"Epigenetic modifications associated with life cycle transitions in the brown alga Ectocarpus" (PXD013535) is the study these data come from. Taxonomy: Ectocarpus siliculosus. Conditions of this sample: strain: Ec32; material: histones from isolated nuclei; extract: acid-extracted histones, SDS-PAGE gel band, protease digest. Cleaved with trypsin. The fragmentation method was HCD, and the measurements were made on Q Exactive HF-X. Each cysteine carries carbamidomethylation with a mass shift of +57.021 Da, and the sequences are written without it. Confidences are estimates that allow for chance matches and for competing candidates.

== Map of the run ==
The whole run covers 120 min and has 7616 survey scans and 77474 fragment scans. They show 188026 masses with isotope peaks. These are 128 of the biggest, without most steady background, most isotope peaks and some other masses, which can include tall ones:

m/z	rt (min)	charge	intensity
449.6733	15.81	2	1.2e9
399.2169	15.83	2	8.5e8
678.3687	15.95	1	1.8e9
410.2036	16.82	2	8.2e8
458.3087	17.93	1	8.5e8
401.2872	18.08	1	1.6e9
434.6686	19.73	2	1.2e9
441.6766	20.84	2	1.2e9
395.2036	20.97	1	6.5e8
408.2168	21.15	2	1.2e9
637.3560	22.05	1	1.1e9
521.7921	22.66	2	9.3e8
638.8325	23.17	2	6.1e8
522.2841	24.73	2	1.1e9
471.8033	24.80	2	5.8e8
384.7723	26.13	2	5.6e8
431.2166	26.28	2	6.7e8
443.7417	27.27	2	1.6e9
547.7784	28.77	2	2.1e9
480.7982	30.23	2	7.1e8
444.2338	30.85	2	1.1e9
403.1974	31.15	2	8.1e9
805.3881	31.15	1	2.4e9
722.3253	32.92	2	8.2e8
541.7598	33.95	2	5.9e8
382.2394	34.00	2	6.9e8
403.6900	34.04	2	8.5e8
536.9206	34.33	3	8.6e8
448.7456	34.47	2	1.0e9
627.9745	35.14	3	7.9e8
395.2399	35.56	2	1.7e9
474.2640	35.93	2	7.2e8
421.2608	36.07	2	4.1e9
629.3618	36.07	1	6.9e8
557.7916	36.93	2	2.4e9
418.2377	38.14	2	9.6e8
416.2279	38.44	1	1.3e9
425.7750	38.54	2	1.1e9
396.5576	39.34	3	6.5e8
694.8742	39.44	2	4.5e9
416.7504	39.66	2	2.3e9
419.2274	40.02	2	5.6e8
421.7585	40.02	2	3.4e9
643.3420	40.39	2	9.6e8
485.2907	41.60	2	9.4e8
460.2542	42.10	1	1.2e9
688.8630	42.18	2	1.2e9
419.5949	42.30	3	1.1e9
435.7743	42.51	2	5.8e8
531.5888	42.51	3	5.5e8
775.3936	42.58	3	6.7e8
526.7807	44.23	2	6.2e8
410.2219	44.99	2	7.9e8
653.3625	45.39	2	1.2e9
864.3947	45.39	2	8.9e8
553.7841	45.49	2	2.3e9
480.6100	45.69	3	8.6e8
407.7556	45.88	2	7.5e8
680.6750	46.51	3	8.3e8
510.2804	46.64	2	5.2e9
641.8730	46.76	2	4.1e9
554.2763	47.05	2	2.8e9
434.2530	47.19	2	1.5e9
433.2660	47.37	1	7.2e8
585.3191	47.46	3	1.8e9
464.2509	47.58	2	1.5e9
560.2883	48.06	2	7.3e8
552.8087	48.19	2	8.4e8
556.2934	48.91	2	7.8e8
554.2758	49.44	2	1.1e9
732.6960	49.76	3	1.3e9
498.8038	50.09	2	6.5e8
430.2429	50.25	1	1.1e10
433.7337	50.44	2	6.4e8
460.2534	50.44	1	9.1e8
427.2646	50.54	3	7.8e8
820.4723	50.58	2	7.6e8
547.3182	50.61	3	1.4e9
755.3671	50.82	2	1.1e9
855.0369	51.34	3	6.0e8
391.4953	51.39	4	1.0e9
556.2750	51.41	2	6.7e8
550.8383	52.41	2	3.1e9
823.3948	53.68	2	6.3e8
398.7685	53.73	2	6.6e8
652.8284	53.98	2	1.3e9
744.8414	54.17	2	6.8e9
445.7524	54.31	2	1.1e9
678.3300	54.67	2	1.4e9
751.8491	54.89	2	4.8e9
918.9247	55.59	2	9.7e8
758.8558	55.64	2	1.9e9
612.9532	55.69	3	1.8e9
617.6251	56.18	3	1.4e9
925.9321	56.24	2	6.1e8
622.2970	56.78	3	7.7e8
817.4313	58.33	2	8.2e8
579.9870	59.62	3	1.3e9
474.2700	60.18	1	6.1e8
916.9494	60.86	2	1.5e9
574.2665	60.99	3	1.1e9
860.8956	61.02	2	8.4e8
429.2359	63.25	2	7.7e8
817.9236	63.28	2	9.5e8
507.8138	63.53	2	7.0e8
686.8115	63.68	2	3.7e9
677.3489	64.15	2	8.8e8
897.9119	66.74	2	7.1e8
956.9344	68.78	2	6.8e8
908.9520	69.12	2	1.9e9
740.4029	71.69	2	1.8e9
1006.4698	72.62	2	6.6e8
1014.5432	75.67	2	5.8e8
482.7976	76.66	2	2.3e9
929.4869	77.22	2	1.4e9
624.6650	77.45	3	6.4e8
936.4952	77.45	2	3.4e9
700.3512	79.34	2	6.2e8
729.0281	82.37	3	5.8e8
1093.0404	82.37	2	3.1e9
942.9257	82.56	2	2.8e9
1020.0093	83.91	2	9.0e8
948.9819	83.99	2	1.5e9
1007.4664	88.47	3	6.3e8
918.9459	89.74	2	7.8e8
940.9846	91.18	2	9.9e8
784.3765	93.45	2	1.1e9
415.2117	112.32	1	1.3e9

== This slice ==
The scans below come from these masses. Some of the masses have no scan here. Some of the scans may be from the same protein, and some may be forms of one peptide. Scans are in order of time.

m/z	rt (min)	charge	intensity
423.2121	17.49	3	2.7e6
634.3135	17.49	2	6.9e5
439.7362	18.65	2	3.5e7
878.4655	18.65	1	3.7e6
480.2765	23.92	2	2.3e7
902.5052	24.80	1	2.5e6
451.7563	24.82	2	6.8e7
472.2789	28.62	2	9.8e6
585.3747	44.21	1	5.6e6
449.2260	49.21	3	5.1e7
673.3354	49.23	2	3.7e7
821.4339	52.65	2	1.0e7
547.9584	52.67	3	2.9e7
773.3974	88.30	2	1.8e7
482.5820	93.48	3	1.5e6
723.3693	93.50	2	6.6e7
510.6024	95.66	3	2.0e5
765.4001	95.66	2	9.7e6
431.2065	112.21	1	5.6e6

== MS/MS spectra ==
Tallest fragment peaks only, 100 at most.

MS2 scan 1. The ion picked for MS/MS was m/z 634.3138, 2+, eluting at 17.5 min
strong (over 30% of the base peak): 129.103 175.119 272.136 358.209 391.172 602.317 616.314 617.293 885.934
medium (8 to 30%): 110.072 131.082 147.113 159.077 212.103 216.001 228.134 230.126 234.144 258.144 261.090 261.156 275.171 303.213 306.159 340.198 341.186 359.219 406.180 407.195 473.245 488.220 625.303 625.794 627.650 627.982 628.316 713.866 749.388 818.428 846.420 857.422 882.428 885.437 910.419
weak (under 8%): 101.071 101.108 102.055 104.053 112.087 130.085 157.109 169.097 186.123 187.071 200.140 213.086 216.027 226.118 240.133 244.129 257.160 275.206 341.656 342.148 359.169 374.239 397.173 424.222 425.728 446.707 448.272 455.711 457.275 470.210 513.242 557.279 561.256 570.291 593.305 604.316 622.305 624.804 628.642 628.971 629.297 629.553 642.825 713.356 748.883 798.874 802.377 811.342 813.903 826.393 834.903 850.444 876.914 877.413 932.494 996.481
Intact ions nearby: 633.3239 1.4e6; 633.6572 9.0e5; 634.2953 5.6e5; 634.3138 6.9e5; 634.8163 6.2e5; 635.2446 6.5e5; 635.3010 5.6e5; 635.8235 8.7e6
Putative IDs: {"RN(deam)GM(ox)PHTVPNK": "fairly confident, 90%", "RN(deam)GMPH(ox)TVPNK": "doubtful, 5%"}
Same sequence; the site is what is uncertain.
Source protein: Small ribosomal subunit protein uS5 (Esi_0345_0012, D7FYI4)
Ion assignments (top candidate):
  101.108 imm(K)
  104.053 imm(M)
  110.072 imm(H)
  112.087 imm(R-17)
  129.103 y1-18
  130.085 y1-17
  147.113 y1
  244.129 y2-17
  261.156 y2
  272.136 b2
  340.198 y3-18
  341.186 y3-17
  358.209 y3
  397.173 b7-18^2+
  406.180 b7^2+
  446.707 b8-18^2+
  455.711 b8^2+
  457.275 y4
  561.256 b10^2+
  602.317 precursor-64^2+
  625.303 precursor-18^2+
  625.794 precursor-17^2+
  811.342 b7
  846.420 b8-64
  882.428 a8
  910.419 b8
  932.494 y9-64
  996.481 y9

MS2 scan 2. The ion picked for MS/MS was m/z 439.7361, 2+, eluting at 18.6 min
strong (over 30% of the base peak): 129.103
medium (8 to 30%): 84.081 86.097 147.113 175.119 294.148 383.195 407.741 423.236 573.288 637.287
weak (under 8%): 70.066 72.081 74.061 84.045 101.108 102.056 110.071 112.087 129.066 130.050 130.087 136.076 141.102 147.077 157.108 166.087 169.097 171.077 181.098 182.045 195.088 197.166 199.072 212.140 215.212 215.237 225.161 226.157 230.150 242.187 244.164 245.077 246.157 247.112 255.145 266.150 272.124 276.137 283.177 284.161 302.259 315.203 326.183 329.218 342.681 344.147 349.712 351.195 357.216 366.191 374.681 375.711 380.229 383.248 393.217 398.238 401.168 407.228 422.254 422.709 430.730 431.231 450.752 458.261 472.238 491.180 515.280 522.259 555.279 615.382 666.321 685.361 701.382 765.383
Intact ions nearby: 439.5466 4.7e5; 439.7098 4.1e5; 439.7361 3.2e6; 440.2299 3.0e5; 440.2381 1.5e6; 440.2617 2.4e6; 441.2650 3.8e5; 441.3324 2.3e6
Putative IDs: {"LKDEVM(ox)K": "confident, 99%"}
Source protein: Small ribosomal subunit protein uS5 (Esi_0345_0012, D7FYI4)
Ion assignments:
  72.081 imm(V)
  84.045 imm(E-18)
  84.081 imm(K-17)
  86.097 imm(L/I)
  101.108 imm(K)
  102.056 imm(E)
  129.103 y1-18
  130.087 y1-17
  147.113 y1
  225.161 b2-17
  230.150 y2-64
  242.187 b2
  276.137 y2-18
  284.161 b5-18^2+
  294.148 y2
  329.218 a3
  344.147 int DEV
  351.195 y6-64^2+
  357.216 b3
  374.681 y6-17^2+
  383.195 y6^2+
  393.217 y3
  430.730 precursor-18^2+
  431.231 precursor-18^2+ 13C
  458.261 y4-64
  472.238 int KDEV
  491.180 int DEVM(ox)
  522.259 y4
  573.288 y5-64
  637.287 y5
  701.382 y6-64
  765.383 y6

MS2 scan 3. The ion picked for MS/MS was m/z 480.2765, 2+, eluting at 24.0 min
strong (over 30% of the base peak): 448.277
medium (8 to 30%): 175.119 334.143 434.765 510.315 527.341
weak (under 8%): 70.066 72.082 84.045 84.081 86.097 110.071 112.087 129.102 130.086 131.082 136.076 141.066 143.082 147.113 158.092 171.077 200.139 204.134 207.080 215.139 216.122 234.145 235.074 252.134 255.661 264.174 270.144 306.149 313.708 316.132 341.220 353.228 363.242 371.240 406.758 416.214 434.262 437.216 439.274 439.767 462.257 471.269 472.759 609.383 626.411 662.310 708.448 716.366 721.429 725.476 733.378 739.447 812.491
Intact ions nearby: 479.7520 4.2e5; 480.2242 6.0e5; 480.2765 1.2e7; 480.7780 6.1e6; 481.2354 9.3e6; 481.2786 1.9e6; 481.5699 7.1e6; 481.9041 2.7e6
Putative IDs: {"M(ox)SVVPVRR": "confident, 99%"}
Source protein: Small ribosomal subunit protein uS5 (Esi_0345_0012, D7FYI4)
Ion assignments:
  70.066 imm(P)
  72.082 imm(V)
  112.087 imm(R-17)
  158.092 y1-17
  171.077 b2-64
  175.119 y1
  207.080 a2
  235.074 b2
  255.661 y4-17^2+
  264.174 y4^2+
  270.144 b3-64
  306.149 a3
  313.708 y5^2+
  316.132 b3-18
  334.143 b3
  353.228 int PVR
  363.242 y6^2+
  406.758 y7^2+
  448.277 precursor-64^2+
  471.269 precursor-18^2+
  510.315 y4-17
  527.341 y4
  609.383 y5-17
  626.411 y5
  708.448 y6-17
  725.476 y6

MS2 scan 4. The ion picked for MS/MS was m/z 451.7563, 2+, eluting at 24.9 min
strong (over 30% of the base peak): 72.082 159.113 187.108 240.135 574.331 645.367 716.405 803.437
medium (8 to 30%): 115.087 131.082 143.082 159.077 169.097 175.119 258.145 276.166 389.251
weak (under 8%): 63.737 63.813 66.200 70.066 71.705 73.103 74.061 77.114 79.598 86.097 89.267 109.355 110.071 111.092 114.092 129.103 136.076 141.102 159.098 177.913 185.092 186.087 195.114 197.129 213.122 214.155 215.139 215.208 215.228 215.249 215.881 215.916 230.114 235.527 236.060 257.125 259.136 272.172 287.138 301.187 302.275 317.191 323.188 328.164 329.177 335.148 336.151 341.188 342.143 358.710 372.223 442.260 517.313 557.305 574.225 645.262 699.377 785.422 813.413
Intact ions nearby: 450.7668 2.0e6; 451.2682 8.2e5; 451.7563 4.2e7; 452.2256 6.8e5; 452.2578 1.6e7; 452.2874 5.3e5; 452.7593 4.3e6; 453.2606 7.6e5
Putative IDs: {"VSAAGQITR": "confident, 99%"}
Source protein: Small ribosomal subunit protein uS5 (Esi_0345_0012, D7FYI4)
Ion assignments:
  72.082 imm(V)
  74.061 imm(T)
  86.097 imm(L/I)
  115.087 int AA-28
  131.082 int SA-28
  143.082 int AA
  159.077 int SA
  159.113 a2
  169.097 b2-18
  175.119 y1
  186.087 int GQ
  187.108 b2
  197.129 int IT-18
  215.139 int IT
  230.114 int SAA
  240.135 b3-18
  257.125 int AGQ
  258.145 b3
  276.166 y2
  287.138 int SAAG
  323.188 y6^2+
  328.164 int AAGQ
  358.710 y7^2+
  372.223 y3-17
  389.251 y3
  517.313 y4
  557.305 y5-17
  574.331 y5
  645.367 y6
  699.377 y7-17
  716.405 y7
  785.422 y8-18
  803.437 y8

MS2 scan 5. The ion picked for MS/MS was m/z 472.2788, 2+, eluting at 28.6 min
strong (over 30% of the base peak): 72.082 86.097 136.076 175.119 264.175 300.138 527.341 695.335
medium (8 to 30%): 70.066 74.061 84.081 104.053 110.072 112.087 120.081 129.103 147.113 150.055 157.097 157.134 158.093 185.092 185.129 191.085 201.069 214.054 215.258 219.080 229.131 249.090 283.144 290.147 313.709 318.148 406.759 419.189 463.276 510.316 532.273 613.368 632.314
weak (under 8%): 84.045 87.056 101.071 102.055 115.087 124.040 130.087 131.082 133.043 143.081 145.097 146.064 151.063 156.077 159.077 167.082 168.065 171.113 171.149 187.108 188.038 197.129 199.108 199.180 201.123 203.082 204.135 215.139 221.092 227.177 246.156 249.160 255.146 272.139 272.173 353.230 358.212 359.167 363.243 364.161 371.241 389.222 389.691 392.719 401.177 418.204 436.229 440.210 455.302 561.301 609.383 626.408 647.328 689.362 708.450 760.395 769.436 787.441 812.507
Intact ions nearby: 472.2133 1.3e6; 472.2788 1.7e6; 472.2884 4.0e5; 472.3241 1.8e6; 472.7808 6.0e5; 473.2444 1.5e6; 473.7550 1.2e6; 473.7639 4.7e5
Relative to scan 3, this peptide measures about 16.00 Da lighter. Recurring here: scan 3's y1, y4, y4^2+, y5, y5^2+, y6^2+ and y7^2+. Moved by the same mass: scan 3's b2 to 219.080, b3 to 318.148.
Putative IDs: {"MSVVPVRR": "confident, 99%"}
Source protein: Small ribosomal subunit protein uS5 (Esi_0345_0012, D7FYI4)
Ion assignments:
  70.066 imm(P)
  72.082 imm(V)
  104.053 imm(M)
  112.087 imm(R-17)
  158.093 y1-17
  175.119 y1
  187.108 int SV
  191.085 a2
  197.129 int VP
  201.069 b2-18
  219.080 b2
  264.175 y4^2+
  300.138 b3-18
  313.709 y5^2+
  318.148 b3
  353.230 int PVR
  363.243 y6^2+
  406.759 y7^2+
  463.276 precursor-18^2+
  510.316 y4-17
  527.341 y4
  609.383 y5-17
  626.408 y5
  708.450 y6-17
  769.436 b7
  812.507 y7

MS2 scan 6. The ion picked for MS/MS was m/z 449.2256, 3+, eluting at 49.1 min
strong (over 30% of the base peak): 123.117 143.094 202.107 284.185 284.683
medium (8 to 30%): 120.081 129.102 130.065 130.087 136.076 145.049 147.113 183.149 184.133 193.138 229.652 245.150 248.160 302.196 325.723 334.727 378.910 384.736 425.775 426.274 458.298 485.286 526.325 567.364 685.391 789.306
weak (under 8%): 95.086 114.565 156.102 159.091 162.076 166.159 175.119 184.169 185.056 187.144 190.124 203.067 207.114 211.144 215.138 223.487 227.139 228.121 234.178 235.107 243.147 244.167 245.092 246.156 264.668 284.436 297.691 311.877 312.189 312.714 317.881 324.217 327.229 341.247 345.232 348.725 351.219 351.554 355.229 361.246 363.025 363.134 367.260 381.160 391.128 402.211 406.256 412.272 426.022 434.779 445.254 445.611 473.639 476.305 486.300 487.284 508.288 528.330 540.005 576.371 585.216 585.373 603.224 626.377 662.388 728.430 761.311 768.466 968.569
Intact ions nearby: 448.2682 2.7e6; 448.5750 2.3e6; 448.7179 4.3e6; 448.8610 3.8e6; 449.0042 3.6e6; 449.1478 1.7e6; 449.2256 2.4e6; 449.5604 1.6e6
Putative IDs: {"DDDKEWVPITK": "fairly confident, 90%"}
Source protein: Small ribosomal subunit protein uS5 (Esi_0345_0012, D7FYI4)
Ion assignments:
  129.102 y1-18
  130.087 y1-17
  147.113 y1
  159.091 imm(W)
  203.067 a2
  229.652 y4^2+
  248.160 y2
  361.246 y3
  458.298 y4
  585.216 b5-18
  603.224 b5
  761.311 a6
  789.306 b6

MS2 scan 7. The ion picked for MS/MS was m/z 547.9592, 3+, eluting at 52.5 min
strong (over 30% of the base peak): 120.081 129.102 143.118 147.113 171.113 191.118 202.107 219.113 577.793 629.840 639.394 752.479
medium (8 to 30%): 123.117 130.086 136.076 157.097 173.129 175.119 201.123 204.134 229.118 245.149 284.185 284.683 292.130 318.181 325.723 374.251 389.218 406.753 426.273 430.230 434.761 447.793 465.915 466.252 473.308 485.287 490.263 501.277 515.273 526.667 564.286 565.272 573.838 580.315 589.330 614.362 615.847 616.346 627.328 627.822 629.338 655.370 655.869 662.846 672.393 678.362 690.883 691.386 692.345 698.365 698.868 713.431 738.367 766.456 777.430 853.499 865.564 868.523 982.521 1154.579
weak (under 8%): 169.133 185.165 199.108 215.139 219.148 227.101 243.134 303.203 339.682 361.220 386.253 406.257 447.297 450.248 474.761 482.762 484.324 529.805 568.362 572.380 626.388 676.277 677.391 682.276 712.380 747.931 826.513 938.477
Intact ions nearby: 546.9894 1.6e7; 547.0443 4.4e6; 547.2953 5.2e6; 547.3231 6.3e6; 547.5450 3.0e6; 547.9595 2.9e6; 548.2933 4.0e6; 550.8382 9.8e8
Putative IDs: {"AFVAVGDESGHVGLGVK": "confident, 99%"}
Source protein: Small ribosomal subunit protein uS5 (Esi_0345_0012, D7FYI4)
Ion assignments:
  120.081 imm(F)
  129.102 y1-18
  130.086 y1-17
  147.113 y1
  191.118 a2
  219.113 b2
  303.203 y3
  318.181 b3
  389.218 b4
  473.308 y5
  482.762 y10-18^2+
  572.380 y6
  577.793 y12^2+
  627.328 y13^2+
  662.846 y14^2+
  712.380 y15^2+
  766.456 y8
  1154.579 y12
Probably mixed in: VRQIAALLVLDKM(ox)R (3+, m/z 548.00): y1 175.119, y3 450.248, b6 639.394, y5 678.362, b7 752.479, y6 777.430, b8 865.564

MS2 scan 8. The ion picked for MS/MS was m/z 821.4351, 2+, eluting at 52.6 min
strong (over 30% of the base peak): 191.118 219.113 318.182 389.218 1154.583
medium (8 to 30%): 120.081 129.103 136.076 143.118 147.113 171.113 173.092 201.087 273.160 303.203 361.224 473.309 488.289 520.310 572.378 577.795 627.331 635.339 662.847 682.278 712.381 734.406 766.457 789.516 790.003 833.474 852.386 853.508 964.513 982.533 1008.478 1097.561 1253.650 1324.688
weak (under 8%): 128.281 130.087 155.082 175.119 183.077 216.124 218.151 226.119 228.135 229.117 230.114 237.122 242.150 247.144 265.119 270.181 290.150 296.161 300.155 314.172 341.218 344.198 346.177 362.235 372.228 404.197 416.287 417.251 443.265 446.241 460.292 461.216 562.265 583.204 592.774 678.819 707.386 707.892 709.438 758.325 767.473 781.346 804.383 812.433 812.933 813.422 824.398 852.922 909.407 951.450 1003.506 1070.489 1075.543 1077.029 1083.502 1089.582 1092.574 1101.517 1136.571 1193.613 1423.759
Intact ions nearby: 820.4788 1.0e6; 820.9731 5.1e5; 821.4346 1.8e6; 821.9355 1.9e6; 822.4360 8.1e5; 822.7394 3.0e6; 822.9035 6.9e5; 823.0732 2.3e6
The same neutral mass as scan 7, at another charge and at about the same time. The peaks in common include scan 7's y5, y6, y8, y12, y12^2+, y13^2+, y14^2+ and y15^2+.
Putative IDs: {"AFVAVGDESGHVGLGVK": "confident, 99%"}
Source protein: Small ribosomal subunit protein uS5 (Esi_0345_0012, D7FYI4)
Ion assignments:
  120.081 imm(F)
  129.103 y1-18
  130.087 y1-17
  143.118 int VA-28
  147.113 y1
  171.113 int VA
  191.118 a2
  219.113 b2
  228.135 int AVG
  247.144 int FV
  270.181 int VAV
  303.203 y3
  318.182 b3
  361.224 a4
  389.218 b4
  416.287 y4
  417.251 int FVAV
  460.292 a5
  473.309 y5
  488.289 b5
  572.378 y6
  577.795 y12^2+
  627.331 y13^2+
  662.847 y14^2+
  709.438 y7
  712.381 y15^2+
  766.457 y8
  812.433 precursor-18^2+
  812.933 precursor-18^2+ 13C
  982.533 y10
  1070.489 b11
  1097.561 y11
  1136.571 y12-18
  1154.583 y12
  1253.650 y13
  1324.688 y14
  1423.759 y15

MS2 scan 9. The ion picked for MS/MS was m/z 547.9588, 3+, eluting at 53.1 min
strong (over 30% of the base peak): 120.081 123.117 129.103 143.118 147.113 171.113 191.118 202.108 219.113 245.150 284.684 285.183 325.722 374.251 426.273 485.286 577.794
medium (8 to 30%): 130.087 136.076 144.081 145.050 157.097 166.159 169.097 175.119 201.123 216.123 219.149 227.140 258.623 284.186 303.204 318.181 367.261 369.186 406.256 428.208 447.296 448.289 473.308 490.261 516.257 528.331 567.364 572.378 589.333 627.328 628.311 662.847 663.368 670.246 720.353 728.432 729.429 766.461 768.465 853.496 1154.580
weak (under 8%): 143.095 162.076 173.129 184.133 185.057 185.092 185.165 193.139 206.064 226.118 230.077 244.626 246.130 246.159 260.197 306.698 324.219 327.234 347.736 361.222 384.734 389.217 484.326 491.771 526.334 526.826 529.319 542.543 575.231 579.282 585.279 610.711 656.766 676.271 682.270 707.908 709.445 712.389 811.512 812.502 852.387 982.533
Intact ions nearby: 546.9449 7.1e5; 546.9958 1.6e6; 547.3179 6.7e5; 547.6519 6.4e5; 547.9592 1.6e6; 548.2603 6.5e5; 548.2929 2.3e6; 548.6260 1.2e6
Same neutral mass as scan 8, at another charge. Recurring here: that scan's y6, y8, y10, y12, y12^2+, y13^2+, y14^2+ and y15^2+.
Putative IDs: {"AFVAVGDESGHVGLGVK": "confident, 99%"}
Source protein: Small ribosomal subunit protein uS5 (Esi_0345_0012, D7FYI4)
Ion assignments:
  120.081 imm(F)
  129.103 y1-18
  130.087 y1-17
  147.113 y1
  191.118 a2
  219.113 b2
  303.204 y3
  318.181 b3
  361.222 a4
  389.217 b4
  473.308 y5
  491.771 y10^2+
  572.378 y6
  577.794 y12^2+
  585.279 b12^2+
  627.328 y13^2+
  662.847 y14^2+
  712.389 y15^2+
  766.461 y8
  853.496 y9
  982.533 y10
  1154.580 y12

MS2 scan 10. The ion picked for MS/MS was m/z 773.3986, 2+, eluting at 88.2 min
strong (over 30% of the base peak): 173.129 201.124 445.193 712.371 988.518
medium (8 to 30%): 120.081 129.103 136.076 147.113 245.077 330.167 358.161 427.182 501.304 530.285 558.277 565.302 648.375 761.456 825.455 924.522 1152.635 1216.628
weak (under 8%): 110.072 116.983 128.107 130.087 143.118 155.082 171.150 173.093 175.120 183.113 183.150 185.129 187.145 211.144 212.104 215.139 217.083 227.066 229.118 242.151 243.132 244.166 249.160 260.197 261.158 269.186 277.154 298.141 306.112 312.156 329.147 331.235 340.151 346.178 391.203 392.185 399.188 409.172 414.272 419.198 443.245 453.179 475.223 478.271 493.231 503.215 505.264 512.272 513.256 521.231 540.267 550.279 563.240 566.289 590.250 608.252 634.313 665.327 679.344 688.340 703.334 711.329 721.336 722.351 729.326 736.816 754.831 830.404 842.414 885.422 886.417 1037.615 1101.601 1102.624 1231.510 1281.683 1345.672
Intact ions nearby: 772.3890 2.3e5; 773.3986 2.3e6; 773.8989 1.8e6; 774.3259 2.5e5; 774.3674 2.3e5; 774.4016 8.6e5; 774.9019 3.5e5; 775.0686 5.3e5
Putative IDs: {"SLEDIYLFSM(ox)AIK": "confident, 99%"}
Source protein: Small ribosomal subunit protein uS5 (Esi_0345_0012, D7FYI4)
Ion assignments:
  120.081 imm(F)
  129.103 y1-18
  130.087 y1-17
  136.076 imm(Y)
  147.113 y1
  173.129 a2
  183.113 b2-18
  185.129 int AI
  201.124 b2
  215.139 int LE-28
  217.083 int ED-28
  227.066 int ED-18
  229.118 int DI
  243.132 int LE
  245.077 int ED
  249.160 int IY-28
  260.197 y2
  261.158 int LF
  277.154 int IY
  306.112 int SM(ox)A
  312.156 b3-18
  330.167 b3
  331.235 y3
  340.151 int LED-18
  358.161 int LED
  392.185 int DIY
  414.272 y4-64
  419.198 int SM(ox)AI
  427.182 b4-18
  445.193 b4
  453.179 int FSM(ox)A
  478.271 y4
  501.304 y5-64
  505.264 int DIYL
  530.285 a5
  540.267 b5-18
  558.277 b5
  565.302 y5
  648.375 y6-64
  703.334 b6-18
  712.371 y6
  721.336 b6
  761.456 y7-64
  825.455 y7
  924.522 y8-64
  988.518 y8
  1101.601 y9
  1152.635 y10-64
  1216.628 y10
  1345.672 y11

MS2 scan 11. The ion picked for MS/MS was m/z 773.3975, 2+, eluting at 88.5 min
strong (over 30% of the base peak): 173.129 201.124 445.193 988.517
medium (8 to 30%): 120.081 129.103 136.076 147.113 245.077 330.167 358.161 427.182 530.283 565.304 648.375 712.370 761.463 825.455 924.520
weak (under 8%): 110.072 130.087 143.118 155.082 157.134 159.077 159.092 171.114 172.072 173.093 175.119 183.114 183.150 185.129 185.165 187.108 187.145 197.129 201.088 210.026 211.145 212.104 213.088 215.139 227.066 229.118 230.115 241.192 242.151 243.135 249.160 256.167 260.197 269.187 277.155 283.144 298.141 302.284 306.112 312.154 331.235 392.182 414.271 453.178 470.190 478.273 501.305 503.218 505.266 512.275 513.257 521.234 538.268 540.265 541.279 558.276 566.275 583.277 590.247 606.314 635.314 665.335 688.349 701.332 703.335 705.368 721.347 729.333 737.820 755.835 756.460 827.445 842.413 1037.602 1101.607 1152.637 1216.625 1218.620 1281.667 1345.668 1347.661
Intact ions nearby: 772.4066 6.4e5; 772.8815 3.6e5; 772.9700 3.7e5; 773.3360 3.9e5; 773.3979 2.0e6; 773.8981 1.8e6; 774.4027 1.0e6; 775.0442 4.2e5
Same precursor as scan 10 and at about the same time. Recurring here: scan 10's y4, y5, y6, y7, y8, y9, y10 and y11.
Putative IDs: {"SLEDIYLFSM(ox)AIK": "confident, 99%"}
Source protein: Small ribosomal subunit protein uS5 (Esi_0345_0012, D7FYI4)
Ion assignments:
  120.081 imm(F)
  129.103 y1-18
  130.087 y1-17
  136.076 imm(Y)
  147.113 y1
  157.134 int AI-28
  173.129 a2
  183.114 b2-18
  185.129 int AI
  201.124 b2
  215.139 int LE-28
  227.066 int ED-18
  229.118 int DI
  243.135 int LE
  245.077 int ED
  249.160 int IY-28
  260.197 y2
  277.155 int IY
  306.112 int SM(ox)A
  312.154 b3-18
  330.167 b3
  331.235 y3
  358.161 int LED
  392.182 int DIY
  414.271 y4-64
  427.182 b4-18
  445.193 b4
  453.178 int FSM(ox)A
  478.273 y4
  501.305 y5-64
  505.266 int DIYL
  530.283 a5
  540.265 b5-18
  558.276 b5
  565.304 y5
  648.375 y6-64
  703.335 b6-18
  712.370 y6
  721.347 b6
  825.455 y7
  924.520 y8-64
  988.517 y8
  1037.602 y9-64
  1101.607 y9
  1152.637 y10-64
  1216.625 y10
  1281.667 y11-64
  1345.668 y11

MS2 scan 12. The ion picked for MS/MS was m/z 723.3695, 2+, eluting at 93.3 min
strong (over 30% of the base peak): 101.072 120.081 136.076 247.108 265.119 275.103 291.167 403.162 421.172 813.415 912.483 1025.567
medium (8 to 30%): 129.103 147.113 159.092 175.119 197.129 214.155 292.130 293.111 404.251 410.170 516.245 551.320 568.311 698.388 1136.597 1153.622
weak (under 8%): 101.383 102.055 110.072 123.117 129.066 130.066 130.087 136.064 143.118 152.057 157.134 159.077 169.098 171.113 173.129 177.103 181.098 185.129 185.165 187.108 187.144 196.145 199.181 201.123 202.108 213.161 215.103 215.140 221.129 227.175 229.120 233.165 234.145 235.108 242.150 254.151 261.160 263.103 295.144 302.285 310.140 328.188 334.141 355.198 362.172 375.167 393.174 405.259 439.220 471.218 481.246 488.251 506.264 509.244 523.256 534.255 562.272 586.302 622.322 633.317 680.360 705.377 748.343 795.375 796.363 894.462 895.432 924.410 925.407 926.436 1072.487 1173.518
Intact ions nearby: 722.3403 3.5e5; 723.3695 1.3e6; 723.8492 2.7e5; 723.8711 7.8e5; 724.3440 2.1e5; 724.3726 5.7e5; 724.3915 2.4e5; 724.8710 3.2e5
Putative IDs: {"EYQIVDFFLGSK": "confident, 99%"}
Source protein: Small ribosomal subunit protein uS5 (Esi_0345_0012, D7FYI4)
Ion assignments:
  101.072 imm(Q)
  102.055 a1
  120.081 imm(F)
  129.103 y1-18
  130.087 y1-17
  136.076 imm(Y)
  143.118 int LG-28
  147.113 y1
  171.113 int LG
  185.165 int IV-28
  187.108 int VD-28
  213.161 int IV
  214.155 int QI-28
  215.103 int VD
  233.165 int FL-28
  234.145 y2
  235.108 int DF-28
  242.150 int QI
  261.160 int FL
  263.103 int DF
  265.119 a2
  275.103 b2-18
  291.167 y3
  292.130 int YQ
  293.111 b2
  295.144 int FF
  328.188 int IVD
  362.172 int VDF
  393.174 a3
  403.162 b3-18
  404.251 y4
  410.170 int DFF
  421.172 b3
  506.264 a4
  516.245 b4-18
  523.256 int DFFL
  534.255 b4
  551.320 y5
  568.311 y10-18^2+
  698.388 y6
  813.415 y7
  912.483 y8
  1025.567 y9
  1136.597 y10-17
  1153.622 y10

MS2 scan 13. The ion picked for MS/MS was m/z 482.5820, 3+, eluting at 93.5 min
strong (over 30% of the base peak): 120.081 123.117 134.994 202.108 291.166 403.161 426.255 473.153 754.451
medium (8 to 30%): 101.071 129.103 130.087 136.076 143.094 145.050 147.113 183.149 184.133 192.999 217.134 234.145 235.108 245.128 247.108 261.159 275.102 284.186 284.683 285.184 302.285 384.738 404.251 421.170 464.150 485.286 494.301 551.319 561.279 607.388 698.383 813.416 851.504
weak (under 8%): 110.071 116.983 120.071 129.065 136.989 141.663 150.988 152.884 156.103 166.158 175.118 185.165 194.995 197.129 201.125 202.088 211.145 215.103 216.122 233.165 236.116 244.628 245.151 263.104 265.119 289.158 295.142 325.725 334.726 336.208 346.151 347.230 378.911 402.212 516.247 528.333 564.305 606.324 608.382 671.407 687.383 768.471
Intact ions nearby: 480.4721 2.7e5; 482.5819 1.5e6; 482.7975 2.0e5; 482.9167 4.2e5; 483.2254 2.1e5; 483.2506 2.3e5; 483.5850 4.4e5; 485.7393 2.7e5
The same neutral mass as scan 12, in a different charge state and at about the same time. Shared peaks include scan 12's b3, y1, y2, y3, y4, y5, y6 and y7.
Putative IDs: {"EYQIVDFFLGSK": "confident, 99%"}
Source protein: Small ribosomal subunit protein uS5 (Esi_0345_0012, D7FYI4)
Ion assignments:
  101.071 imm(Q)
  120.081 imm(F)
  129.103 y1-18
  130.087 y1-17
  136.076 imm(Y)
  147.113 y1
  234.145 y2
  265.119 a2
  275.102 b2-18
  291.166 y3
  403.161 b3-18
  404.251 y4
  421.170 b3
  516.247 b4-18
  551.319 y5
  698.383 y6
  813.416 y7

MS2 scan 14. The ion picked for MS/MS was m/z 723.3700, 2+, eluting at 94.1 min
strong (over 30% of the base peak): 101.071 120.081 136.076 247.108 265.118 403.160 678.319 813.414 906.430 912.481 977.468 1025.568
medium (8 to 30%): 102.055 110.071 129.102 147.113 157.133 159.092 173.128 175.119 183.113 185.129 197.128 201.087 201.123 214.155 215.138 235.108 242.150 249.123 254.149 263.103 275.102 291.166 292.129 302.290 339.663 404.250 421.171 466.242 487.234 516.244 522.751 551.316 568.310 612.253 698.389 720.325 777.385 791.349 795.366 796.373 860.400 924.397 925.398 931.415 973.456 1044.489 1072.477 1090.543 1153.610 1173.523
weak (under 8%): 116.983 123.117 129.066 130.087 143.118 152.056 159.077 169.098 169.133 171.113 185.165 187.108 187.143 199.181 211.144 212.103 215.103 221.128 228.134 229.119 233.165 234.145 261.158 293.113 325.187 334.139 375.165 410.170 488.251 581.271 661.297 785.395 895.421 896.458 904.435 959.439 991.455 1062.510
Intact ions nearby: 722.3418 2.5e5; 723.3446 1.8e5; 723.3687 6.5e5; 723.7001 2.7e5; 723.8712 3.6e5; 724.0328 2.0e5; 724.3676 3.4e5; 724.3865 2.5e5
The same precursor as scan 12. Recurring here: that scan's y2, y3, y4, y5, y6, y7, y8 and y9.
Putative IDs: {"EYQIVDFFLGSK": "confident, 99%"}
Source protein: Small ribosomal subunit protein uS5 (Esi_0345_0012, D7FYI4)
Ion assignments:
  101.071 imm(Q)
  102.055 a1
  120.081 imm(F)
  129.102 y1-18
  130.087 y1-17
  136.076 imm(Y)
  147.113 y1
  234.145 y2
  265.118 a2
  275.102 b2-18
  291.166 y3
  293.113 b2
  403.160 b3-18
  404.250 y4
  410.170 int DFF
  421.171 b3
  516.244 b4-18
  551.316 y5
  568.310 y10-18^2+
  698.389 y6
  813.414 y7
  895.421 b7
  912.481 y8
  1025.568 y9

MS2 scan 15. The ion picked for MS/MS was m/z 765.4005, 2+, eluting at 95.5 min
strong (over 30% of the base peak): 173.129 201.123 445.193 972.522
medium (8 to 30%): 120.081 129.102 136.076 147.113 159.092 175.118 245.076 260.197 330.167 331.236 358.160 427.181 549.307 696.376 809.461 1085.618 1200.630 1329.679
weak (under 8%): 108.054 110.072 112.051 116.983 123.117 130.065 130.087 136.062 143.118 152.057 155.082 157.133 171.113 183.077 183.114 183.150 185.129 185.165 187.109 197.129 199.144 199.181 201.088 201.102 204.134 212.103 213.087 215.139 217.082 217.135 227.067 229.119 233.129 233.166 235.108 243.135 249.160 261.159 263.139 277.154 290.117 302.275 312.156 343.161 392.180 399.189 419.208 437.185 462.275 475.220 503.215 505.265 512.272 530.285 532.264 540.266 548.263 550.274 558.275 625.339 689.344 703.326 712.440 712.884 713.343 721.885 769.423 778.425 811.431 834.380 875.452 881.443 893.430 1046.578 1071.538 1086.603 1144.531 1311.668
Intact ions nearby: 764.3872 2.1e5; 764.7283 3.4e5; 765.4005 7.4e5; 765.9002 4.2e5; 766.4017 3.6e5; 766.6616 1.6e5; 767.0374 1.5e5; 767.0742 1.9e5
Compared with scan 11, the neutral mass is about 15.99 Da lighter. The peaks in common include scan 11's b2, b3, b4, b5, y1, y2 and y3. Shifted by that mass: scan 11's y4 to 462.275, y5 to 549.307, y6 to 696.376, y7 to 809.461, y8 to 972.522.
Putative IDs: {"SLEDIYLFSMAIK": "confident, 99%"}
Source protein: Small ribosomal subunit protein uS5 (Esi_0345_0012, D7FYI4)
Ion assignments:
  120.081 imm(F)
  129.102 y1-18
  130.087 y1-17
  136.076 imm(Y)
  147.113 y1
  157.133 int AI-28
  173.129 a2
  183.114 b2-18
  185.129 int AI
  201.123 b2
  215.139 int LE-28
  217.082 int ED-28
  227.067 int ED-18
  229.119 int DI
  233.166 int LF-28
  235.108 int FS
  243.135 int LE
  245.076 int ED
  249.160 int IY-28
  260.197 y2
  261.159 int LF
  277.154 int IY
  290.117 int SMA
  312.156 b3-18
  330.167 b3
  331.236 y3
  358.160 int LED
  392.180 int DIY
  427.181 b4-18
  437.185 int FSMA
  445.193 b4
  462.275 y4
  505.265 int DIYL
  530.285 a5
  540.266 b5-18
  549.307 y5
  558.275 b5
  696.376 y6
  703.326 b6-18
  712.884 y12-18^2+
  721.885 y12^2+
  809.461 y7
  972.522 y8
  1085.618 y9
  1200.630 y10
  1311.668 y11-18
  1329.679 y11

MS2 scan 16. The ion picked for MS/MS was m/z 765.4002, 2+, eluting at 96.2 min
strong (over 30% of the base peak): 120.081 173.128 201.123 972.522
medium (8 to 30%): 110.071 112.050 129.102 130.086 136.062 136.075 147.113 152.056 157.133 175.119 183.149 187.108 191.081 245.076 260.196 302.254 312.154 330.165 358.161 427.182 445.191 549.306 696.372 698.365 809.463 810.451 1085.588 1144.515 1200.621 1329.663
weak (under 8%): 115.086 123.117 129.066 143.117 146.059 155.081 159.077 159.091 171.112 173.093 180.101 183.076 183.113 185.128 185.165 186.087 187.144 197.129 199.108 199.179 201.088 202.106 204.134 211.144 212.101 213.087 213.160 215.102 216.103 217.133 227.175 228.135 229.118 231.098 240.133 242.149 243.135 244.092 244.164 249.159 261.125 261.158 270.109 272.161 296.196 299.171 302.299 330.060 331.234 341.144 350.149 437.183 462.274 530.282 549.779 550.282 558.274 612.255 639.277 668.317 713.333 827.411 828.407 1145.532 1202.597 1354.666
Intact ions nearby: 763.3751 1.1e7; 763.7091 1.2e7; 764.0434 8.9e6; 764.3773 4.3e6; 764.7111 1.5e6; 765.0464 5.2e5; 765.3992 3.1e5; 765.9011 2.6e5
Same precursor as scan 15. Shared peaks include that scan's y3, y4, y5, y6, y7, y8, y10 and y11.
Putative IDs: {"SLEDIYLFSMAIK": "confident, 99%"}
Source protein: Small ribosomal subunit protein uS5 (Esi_0345_0012, D7FYI4)
Ion assignments:
  120.081 imm(F)
  129.102 y1-18
  130.086 y1-17
  136.075 imm(Y)
  147.113 y1
  157.133 int AI-28
  173.128 a2
  183.113 b2-18
  185.128 int AI
  201.123 b2
  229.118 int DI
  243.135 int LE
  245.076 int ED
  260.196 y2
  261.158 int LF
  312.154 b3-18
  330.165 b3
  331.234 y3
  358.161 int LED
  427.182 b4-18
  437.183 int FSMA
  445.191 b4
  462.274 y4
  530.282 a5
  549.306 y5
  558.274 b5
  696.372 y6
  809.463 y7
  972.522 y8
  1085.588 y9
  1200.621 y10
  1329.663 y11

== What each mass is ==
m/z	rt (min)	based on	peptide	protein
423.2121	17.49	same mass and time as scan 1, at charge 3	RN(deam)GM(ox)PHTVPNK (site uncertain)	Small ribosomal subunit protein uS5 (D7FYI4)
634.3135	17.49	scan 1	RN(deam)GM(ox)PHTVPNK (site uncertain)	Small ribosomal subunit protein uS5 (D7FYI4)
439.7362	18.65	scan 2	LKDEVM(ox)K	Small ribosomal subunit protein uS5 (D7FYI4)
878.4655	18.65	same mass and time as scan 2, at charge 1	LKDEVM(ox)K	Small ribosomal subunit protein uS5 (D7FYI4)
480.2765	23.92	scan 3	M(ox)SVVPVRR	Small ribosomal subunit protein uS5 (D7FYI4)
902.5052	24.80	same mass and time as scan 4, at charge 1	VSAAGQITR	Small ribosomal subunit protein uS5 (D7FYI4)
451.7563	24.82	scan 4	VSAAGQITR	Small ribosomal subunit protein uS5 (D7FYI4)
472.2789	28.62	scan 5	MSVVPVRR	Small ribosomal subunit protein uS5 (D7FYI4)
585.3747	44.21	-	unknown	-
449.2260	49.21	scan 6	DDDKEWVPITK	Small ribosomal subunit protein uS5 (D7FYI4)
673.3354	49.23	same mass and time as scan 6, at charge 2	DDDKEWVPITK	Small ribosomal subunit protein uS5 (D7FYI4)
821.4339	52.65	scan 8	AFVAVGDESGHVGLGVK	Small ribosomal subunit protein uS5 (D7FYI4)
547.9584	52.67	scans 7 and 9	AFVAVGDESGHVGLGVK	Small ribosomal subunit protein uS5 (D7FYI4)
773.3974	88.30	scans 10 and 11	SLEDIYLFSM(ox)AIK	Small ribosomal subunit protein uS5 (D7FYI4)
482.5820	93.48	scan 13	EYQIVDFFLGSK	Small ribosomal subunit protein uS5 (D7FYI4)
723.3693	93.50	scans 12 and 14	EYQIVDFFLGSK	Small ribosomal subunit protein uS5 (D7FYI4)
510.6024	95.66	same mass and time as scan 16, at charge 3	SLEDIYLFSMAIK	Small ribosomal subunit protein uS5 (D7FYI4)
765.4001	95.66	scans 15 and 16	SLEDIYLFSMAIK	Small ribosomal subunit protein uS5 (D7FYI4)
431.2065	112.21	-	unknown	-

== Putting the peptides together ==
- Scans 1, 2, 3, 4, 5, 6, 7, 8, 9, 10, 11, 12, 13, 14, 15 and 16: 8 peptides of Small ribosomal subunit protein uS5 (Esi_0345_0012, D7FYI4). These scans cover residues 52-62, 74-105, 112-120, 123-139, 157-164 and 170-180 of its 281 residues.